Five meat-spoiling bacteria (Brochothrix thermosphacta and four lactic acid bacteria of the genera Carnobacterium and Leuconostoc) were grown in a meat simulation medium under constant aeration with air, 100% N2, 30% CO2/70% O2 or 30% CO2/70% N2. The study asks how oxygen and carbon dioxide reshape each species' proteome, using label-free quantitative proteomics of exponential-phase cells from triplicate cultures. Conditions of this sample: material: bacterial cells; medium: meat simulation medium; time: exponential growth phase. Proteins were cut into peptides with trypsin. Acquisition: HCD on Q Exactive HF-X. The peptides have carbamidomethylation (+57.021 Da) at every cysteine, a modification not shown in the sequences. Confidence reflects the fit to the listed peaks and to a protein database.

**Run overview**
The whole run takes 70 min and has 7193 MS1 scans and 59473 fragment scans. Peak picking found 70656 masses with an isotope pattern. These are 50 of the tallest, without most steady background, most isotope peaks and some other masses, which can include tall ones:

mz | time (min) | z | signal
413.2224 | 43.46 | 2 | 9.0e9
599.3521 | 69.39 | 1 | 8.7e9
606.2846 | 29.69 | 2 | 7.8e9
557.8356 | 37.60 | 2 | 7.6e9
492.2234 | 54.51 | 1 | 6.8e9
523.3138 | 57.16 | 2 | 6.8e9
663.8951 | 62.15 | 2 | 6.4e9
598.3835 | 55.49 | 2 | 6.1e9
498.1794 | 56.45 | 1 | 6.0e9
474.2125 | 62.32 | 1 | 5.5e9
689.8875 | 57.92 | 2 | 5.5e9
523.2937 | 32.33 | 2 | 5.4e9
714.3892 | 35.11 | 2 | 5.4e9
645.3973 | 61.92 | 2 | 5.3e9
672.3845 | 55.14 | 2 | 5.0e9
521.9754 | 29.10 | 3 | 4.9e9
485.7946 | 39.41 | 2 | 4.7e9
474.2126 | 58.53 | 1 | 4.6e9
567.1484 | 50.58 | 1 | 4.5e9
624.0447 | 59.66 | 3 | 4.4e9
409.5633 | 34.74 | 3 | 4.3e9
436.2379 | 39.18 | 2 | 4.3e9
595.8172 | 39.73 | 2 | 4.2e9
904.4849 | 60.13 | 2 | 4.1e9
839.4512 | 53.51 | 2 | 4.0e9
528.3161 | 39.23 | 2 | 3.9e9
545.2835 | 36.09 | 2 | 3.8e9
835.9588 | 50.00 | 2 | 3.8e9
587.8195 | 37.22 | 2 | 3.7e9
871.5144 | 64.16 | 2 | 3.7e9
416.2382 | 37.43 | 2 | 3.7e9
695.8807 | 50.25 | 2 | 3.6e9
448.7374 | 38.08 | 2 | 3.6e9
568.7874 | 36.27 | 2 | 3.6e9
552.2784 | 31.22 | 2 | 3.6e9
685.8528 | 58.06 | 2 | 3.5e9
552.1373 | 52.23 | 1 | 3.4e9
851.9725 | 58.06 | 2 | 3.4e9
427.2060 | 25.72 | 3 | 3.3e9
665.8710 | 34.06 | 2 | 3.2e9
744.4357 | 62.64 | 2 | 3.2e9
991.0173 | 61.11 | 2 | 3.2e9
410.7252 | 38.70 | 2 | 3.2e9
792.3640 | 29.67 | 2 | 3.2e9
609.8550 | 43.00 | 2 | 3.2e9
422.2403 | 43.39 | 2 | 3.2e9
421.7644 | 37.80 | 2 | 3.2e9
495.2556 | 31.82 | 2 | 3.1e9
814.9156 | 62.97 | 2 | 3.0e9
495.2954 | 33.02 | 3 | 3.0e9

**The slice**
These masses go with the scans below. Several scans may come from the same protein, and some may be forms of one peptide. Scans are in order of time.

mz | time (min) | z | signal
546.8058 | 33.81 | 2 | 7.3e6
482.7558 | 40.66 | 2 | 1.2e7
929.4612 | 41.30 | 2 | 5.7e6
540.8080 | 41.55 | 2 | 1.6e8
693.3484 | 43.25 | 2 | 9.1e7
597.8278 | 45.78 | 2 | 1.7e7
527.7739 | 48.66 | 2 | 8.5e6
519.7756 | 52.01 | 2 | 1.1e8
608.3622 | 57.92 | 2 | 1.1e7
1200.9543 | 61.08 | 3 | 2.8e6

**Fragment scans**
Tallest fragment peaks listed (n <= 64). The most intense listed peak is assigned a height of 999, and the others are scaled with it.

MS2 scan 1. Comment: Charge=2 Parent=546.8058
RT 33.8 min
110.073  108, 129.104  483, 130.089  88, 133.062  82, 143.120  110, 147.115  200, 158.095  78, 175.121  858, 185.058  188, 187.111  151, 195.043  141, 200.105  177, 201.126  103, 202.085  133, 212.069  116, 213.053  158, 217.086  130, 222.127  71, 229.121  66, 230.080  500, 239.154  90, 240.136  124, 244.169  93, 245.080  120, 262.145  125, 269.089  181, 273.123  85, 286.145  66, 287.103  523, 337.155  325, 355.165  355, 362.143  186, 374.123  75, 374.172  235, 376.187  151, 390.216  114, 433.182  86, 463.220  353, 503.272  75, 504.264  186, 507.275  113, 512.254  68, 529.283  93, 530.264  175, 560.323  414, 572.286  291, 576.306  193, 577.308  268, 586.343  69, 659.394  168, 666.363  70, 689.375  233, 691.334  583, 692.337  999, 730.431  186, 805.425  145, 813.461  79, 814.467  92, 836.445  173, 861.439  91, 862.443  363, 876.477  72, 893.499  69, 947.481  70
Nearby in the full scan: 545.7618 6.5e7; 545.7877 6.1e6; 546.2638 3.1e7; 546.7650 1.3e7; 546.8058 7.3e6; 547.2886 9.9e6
Peptide matches:
  KQFPNVTMK	90%
Protein: UDP-N-acetylenolpyruvoylglucosamine reductase (murB, A0A2R8A315)
Fragment assignments: y1-NH3 130.089, y1 147.115, b2-H2O 239.154, b2-NH3 240.136, y6 689.375, y7 836.445, y8-NH3 947.481

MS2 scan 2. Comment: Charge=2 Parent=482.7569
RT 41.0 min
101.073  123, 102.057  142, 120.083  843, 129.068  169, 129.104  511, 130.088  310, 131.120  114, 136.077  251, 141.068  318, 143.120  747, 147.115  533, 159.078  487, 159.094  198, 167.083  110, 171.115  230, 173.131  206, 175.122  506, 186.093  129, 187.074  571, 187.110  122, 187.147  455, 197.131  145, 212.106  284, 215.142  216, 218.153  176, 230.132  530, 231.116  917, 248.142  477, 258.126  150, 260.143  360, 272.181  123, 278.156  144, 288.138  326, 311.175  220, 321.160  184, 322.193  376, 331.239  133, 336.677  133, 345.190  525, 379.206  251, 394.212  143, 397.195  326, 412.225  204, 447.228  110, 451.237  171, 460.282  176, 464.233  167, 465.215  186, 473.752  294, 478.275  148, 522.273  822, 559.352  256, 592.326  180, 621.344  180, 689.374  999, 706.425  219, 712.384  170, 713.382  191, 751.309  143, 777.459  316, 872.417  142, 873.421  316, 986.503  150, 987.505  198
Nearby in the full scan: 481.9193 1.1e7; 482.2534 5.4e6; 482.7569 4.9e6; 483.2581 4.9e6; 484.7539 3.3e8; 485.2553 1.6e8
Peptide matches:
  QFPNVTMK	99%
Protein: UDP-N-acetylenolpyruvoylglucosamine reductase (murB, A0A2R8A315)
Fragment assignments: a1 101.073, imm. F 120.083, y1-H2O 129.104, y1-NH3 130.088, y1 147.115, a2 248.142, b2-H2O 258.126, y2 278.156, internal-PNV 311.175, y6-NH3++ 336.677, y6++ 345.190, y3 379.206, internal-PNVT 412.225, p-H2O++ 473.752, y4 478.275, y6 689.374

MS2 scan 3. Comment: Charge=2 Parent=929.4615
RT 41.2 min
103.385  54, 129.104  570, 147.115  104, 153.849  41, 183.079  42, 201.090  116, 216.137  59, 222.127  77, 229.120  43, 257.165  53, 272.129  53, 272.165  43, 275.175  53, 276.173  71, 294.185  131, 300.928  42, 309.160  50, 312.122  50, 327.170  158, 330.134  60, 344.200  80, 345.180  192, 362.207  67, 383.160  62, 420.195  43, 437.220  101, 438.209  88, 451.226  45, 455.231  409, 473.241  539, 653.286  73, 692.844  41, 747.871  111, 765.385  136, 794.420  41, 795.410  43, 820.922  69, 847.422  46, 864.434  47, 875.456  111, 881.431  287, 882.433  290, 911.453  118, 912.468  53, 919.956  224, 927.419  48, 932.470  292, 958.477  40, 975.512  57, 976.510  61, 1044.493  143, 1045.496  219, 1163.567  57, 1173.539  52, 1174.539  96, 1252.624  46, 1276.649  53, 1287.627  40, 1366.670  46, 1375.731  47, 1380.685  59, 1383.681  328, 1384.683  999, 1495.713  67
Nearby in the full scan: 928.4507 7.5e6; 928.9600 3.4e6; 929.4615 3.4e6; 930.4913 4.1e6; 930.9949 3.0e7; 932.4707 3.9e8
Peptide matches:
  ESKQPLEYPSCGSVFK as its M+2 isotope	90%
Protein: UDP-N-acetylenolpyruvoylglucosamine reductase (murB, A0A2R8A315)
Fragment assignments: y1-H2O 129.104, y1 147.115, y2-H2O 276.173, y2 294.185, b3-H2O 327.170, internal-SKQ 344.200, b3 345.180, b4-H2O 455.231, b4 473.241, b7-H2O 794.420, y8 881.431, y8 13C 882.433, p-NH3++ 919.956, y9 1044.493, y9 13C 1045.496, y10 1173.539, y10 13C 1174.539, y12 1383.681, y12 13C 1384.683

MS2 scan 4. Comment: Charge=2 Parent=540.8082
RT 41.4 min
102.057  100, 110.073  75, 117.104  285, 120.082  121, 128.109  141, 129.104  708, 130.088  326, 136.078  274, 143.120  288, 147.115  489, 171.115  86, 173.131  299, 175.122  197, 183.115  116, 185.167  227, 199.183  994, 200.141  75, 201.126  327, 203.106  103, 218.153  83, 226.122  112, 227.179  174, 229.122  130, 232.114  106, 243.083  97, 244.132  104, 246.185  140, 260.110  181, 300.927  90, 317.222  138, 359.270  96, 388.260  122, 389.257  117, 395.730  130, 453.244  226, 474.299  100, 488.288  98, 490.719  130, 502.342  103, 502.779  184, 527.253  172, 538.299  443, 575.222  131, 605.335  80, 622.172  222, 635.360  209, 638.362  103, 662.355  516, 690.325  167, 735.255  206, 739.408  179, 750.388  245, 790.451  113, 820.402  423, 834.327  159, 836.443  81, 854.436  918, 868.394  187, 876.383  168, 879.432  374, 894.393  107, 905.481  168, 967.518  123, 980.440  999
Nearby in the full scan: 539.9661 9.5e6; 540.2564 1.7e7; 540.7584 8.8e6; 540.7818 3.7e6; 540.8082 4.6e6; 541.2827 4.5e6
Peptide matches:
  LIDTSYAGLK	99%
Protein: UDP-N-acetylenolpyruvoylglucosamine reductase (murB, A0A2R8A315)
Fragment assignments: y1-H2O 129.104, y1-NH3 130.088, imm. Y 136.078, y1 147.115, a2 199.183, b2 227.179, y3 317.222, y4 388.260, y6 638.362, y7 739.408, y8 854.436, y9 967.518
Probably co-isolated: VTEDFEALR (2+, m/z 540.28): y1 175.122, b2 201.126, y4 488.288, y5 635.360, y6 750.388, y7 879.432

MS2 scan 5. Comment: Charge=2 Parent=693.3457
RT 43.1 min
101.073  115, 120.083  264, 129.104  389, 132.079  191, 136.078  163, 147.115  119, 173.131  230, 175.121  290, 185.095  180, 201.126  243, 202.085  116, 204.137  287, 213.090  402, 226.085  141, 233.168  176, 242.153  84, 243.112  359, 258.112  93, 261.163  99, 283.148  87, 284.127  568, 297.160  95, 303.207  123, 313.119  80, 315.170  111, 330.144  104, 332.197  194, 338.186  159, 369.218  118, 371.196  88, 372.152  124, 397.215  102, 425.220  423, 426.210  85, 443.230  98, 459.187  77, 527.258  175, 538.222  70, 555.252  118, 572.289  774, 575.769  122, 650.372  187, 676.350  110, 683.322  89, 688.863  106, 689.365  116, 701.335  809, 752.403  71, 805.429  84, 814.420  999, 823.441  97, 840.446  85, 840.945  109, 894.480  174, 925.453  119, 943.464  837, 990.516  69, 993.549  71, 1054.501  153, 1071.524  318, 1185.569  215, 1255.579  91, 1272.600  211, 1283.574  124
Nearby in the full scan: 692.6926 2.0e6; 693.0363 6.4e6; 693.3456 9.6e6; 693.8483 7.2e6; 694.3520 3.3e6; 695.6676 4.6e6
Peptide matches:
  LSNQELEFSYR	99%
Protein: UDP-N-acetylenolpyruvoylglucosamine reductase (murB, A0A2R8A315)
Fragment assignments: imm. Q 101.073, imm. F 120.083, imm. Y 136.078, a2 173.131, y1 175.121, b2 201.126, internal-SN 202.085, internal-NQ 243.112, internal-QE 258.112, b3-H2O 297.160, b3 315.170, internal-SNQ 330.144, y2 338.186, internal-QEL 371.196, y3 425.220, b4 443.230, internal-SNQE 459.187, y8-H2O++ 527.258, b5-NH3 555.252, y4 572.289, y5-H2O 683.322, y5 701.335, y6 814.420, y7-H2O 925.453, y7 943.464, y8-NH3 1054.501, y8 1071.524, y9 1185.569, y10-NH3 1255.579, y10 1272.600

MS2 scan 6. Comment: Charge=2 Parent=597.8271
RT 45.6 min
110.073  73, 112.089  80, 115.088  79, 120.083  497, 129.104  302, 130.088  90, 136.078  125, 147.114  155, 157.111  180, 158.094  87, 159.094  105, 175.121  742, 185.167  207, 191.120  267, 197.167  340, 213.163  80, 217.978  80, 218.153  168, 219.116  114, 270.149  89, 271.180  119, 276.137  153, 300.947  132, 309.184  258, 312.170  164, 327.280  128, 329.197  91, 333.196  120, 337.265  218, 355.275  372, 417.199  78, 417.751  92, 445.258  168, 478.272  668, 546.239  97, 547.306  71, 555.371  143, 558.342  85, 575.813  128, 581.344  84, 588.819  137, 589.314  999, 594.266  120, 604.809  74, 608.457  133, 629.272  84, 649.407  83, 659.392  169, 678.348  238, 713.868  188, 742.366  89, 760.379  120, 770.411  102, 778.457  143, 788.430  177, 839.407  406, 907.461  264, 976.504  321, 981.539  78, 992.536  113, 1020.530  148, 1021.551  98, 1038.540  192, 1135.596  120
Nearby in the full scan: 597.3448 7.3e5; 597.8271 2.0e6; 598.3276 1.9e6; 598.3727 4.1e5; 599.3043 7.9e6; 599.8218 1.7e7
Peptide matches:
  RMEELTFLR	99%
Protein: UDP-N-acetylenolpyruvoylglucosamine reductase (murB, A0A2R8A315)
Fragment assignments: imm. R-NH3 112.089, imm. F 120.083, y1-H2O 157.111, y1-NH3 158.094, y1 175.121, y2-NH3 271.180, b3 417.199, b4 546.239, p-H2O++ 588.819, p-NH3++ 589.314, y5 649.407, b6-H2O 742.366, b6 760.379, y6 778.457, b7 907.461, a8 992.536, b8 1020.530, y8 1038.540
Probably co-isolated: AFGMETIGVNR (2+, m/z 597.81): b2 219.116, b3 276.137, y4 445.258, y5 558.342, y6 659.392, y9 976.504

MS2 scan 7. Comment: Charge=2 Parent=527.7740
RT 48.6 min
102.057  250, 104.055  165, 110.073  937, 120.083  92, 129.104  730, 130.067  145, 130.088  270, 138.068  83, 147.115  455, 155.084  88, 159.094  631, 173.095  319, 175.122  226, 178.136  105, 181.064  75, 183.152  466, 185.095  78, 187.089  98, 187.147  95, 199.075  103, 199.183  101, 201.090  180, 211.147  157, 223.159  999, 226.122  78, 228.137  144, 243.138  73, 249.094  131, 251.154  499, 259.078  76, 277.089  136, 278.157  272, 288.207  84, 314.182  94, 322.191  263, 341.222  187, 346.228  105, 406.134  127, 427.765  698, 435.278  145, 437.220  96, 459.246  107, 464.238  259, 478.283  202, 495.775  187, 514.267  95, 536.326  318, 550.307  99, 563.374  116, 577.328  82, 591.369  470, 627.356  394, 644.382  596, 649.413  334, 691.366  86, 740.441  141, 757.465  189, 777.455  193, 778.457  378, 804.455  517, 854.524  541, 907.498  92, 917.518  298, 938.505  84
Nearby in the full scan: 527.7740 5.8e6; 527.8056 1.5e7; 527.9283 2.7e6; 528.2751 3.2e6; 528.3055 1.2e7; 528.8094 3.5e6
Against scan 6, the neutral mass is about 140.11 Da lighter. The peaks in common include that scan's y1, y5 and y6. Shifted by that mass: scan 6's b3 to 277.089 (b2 here), b4 to 406.134 (b3 here).
Peptide matches:
  M[+15.9949]EELTFLR	90%
Protein: UDP-N-acetylenolpyruvoylglucosamine reductase (murB, A0A2R8A315)
Fragment assignments: imm. E 102.057, imm. M 104.055, imm. F 120.083, y1 175.122, a2 249.094, b2-H2O 259.078, b2 277.089, y2 288.207, b3 406.134, y3 435.278, p-CH4SO++ 495.775, y4 536.326, y5 649.413, y6 778.457, y7 907.498
Probably co-isolated: HILNIWMK (2+, m/z 527.81): y1 147.115, b2 251.154, y2 278.157, y3 464.238, b4 478.283, y4 577.328, b5 591.369, y5 691.366, b6 777.455, y6 804.455

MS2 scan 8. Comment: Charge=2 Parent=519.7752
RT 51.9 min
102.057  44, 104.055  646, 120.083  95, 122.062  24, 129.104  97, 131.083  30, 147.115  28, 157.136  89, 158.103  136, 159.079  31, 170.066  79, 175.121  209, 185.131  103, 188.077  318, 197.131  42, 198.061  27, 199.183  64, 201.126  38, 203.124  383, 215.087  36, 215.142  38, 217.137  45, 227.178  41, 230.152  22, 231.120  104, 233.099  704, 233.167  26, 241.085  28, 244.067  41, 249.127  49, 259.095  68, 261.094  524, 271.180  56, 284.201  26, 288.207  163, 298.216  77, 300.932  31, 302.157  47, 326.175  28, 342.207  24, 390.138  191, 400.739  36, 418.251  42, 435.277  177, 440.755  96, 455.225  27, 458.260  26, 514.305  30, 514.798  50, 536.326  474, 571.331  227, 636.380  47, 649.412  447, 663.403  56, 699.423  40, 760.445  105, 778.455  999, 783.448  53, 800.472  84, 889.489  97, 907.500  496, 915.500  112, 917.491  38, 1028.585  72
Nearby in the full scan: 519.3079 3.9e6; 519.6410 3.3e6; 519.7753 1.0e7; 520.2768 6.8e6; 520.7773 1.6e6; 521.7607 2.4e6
Against scan 7, the neutral mass is about 16.00 Da lighter. Recurring here: that scan's y1, y2, y3, y4, y5, y6 and y7. Shifted by that mass: that scan's b2 to 261.094, b3 to 390.138.
Peptide matches:
  MEELTFLR	99%
Protein: UDP-N-acetylenolpyruvoylglucosamine reductase (murB, A0A2R8A315)
Fragment assignments: imm. E 102.057, imm. M 104.055, imm. F 120.083, y1 175.121, internal-LT-H2O 197.131, internal-LT 215.142, a2 233.099, internal-EE-H2O 241.085, internal-TF 249.127, internal-EE 259.095, b2 261.094, y2-NH3 271.180, y2 288.207, b3 390.138, y3-NH3 418.251, y3 435.277, y4 536.326, y5 649.412, y6-H2O 760.445, y6 778.455, y7-H2O 889.489, y7 907.500
Probably co-isolated: MVAILLDTKGPEIR (3+, m/z 519.31): b2 231.120, b3 302.157, y4 514.305, y5 571.331, y6 699.423, y7 800.472, y8 915.500, y9 1028.585

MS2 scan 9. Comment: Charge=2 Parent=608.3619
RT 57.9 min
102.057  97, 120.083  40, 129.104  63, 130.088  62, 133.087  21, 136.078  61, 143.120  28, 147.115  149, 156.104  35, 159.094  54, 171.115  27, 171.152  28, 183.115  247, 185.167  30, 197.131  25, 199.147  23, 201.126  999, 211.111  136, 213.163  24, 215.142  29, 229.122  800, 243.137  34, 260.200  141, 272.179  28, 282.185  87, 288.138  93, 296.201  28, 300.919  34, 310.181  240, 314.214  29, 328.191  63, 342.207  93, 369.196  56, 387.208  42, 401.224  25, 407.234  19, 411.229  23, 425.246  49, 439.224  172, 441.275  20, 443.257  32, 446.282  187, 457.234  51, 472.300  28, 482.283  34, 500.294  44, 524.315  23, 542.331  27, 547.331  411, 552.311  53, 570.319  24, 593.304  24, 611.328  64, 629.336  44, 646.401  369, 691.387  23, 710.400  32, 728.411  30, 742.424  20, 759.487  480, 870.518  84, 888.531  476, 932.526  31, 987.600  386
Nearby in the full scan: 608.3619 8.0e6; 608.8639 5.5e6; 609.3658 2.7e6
Peptide matches:
  EVVELVTWIK	99%
Protein: UDP-N-acetylenolpyruvoylglucosamine reductase (murB, A0A2R8A315)
Fragment assignments: a1 102.057, y1-H2O 129.104, y1-NH3 130.088, y1 147.115, imm. W 159.094, internal-VV-CO 171.152, internal-LV-CO 185.167, internal-VV 199.147, a2 201.126, b2-H2O 211.111, internal-LV 213.163, internal-EL-CO 215.142, b2 229.122, internal-EL 243.137, y2 260.200, internal-TW 288.138, internal-LVT-H2O 296.201, b3-H2O 310.181, internal-LVT 314.214, b3 328.191, internal-VEL 342.207, internal-VTW-H2O 369.196, internal-VTW 387.208, internal-TWI 401.224, b4-H2O 439.224, internal-VVEL 441.275, internal-ELVT 443.257, y3 446.282, b4 457.234, internal-LVTW 500.294, y4 547.331, b5-H2O 552.311, b5 570.319, y5 646.401, y6 759.487, y7-H2O 870.518, y7 888.531, y8 987.600

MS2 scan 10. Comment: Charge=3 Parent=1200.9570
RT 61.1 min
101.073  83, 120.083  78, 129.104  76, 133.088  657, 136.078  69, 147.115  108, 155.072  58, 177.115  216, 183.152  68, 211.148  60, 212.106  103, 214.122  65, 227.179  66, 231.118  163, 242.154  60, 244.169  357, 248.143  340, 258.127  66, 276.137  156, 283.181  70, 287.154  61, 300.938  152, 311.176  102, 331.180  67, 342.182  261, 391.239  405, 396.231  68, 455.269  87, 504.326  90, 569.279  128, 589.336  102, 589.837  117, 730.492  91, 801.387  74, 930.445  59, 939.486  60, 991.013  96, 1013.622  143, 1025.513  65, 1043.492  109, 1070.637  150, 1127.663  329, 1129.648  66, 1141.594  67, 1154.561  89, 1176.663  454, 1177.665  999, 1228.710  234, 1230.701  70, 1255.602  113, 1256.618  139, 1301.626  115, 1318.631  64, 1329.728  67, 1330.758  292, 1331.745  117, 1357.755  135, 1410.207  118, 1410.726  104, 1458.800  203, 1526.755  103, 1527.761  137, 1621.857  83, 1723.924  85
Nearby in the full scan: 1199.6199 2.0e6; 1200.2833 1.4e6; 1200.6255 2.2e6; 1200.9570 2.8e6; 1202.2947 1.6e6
Peptide matches:
  QFPNVTMKENEPLANYTYTETGGPADLLIFPK as its M+2 isotope	65%
  QFPNVTMKENEPLAN[+0.9840]YTYTETGGPADLLIFPK as its M+1 isotope	25%
The 1 Da shift has two readings: isotope or deamidation.
Protein: UDP-N-acetylenolpyruvoylglucosamine reductase (murB, A0A2R8A315)
Fragment assignments, taking the likeliest candidate: a1 101.073, imm. F 120.083, y1-H2O 129.104, imm. Y 136.078, y1 147.115, internal-GGP 212.106, y2 244.169, a2 248.143, b2-H2O 258.127, b2 276.137, internal-PNV 311.176, y3 391.239, internal-PLAN 396.231, y4 504.326, b5-NH3 569.279, y6 730.492, b16-NH3++ 930.445, y9 1013.622, y10 1070.637, y11 1127.663, y12 1228.710, b11 1318.631, y13 1357.755, y14 1458.800, y15 1621.857

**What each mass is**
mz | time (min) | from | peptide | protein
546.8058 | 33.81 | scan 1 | KQFPNVTMK | murB
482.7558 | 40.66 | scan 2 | QFPNVTMK | murB
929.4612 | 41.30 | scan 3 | ESKQPLEYPSCGSVFK as its M+2 isotope | murB
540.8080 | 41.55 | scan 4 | LIDTSYAGLK | murB
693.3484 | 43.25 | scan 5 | LSNQELEFSYR | murB
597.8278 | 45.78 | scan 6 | RMEELTFLR | murB
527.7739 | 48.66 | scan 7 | M[+15.9949]EELTFLR | murB
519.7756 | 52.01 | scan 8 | MEELTFLR | murB
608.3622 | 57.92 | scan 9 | EVVELVTWIK | murB
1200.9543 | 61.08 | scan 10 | QFPNVTMKENEPLANYTYTETGGPADLLIFPK as its M+2 isotope (uncertain) | murB

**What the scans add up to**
- Scans 1, 2, 3, 4, 5, 6, 7, 8, 9 and 10: 9 peptides of UDP-N-acetylenolpyruvoylglucosamine reductase (murB, A0A2R8A315). These scans cover residues 8-40, 44-53, 103-112, 162-172 and 201-225 of its 302 residues.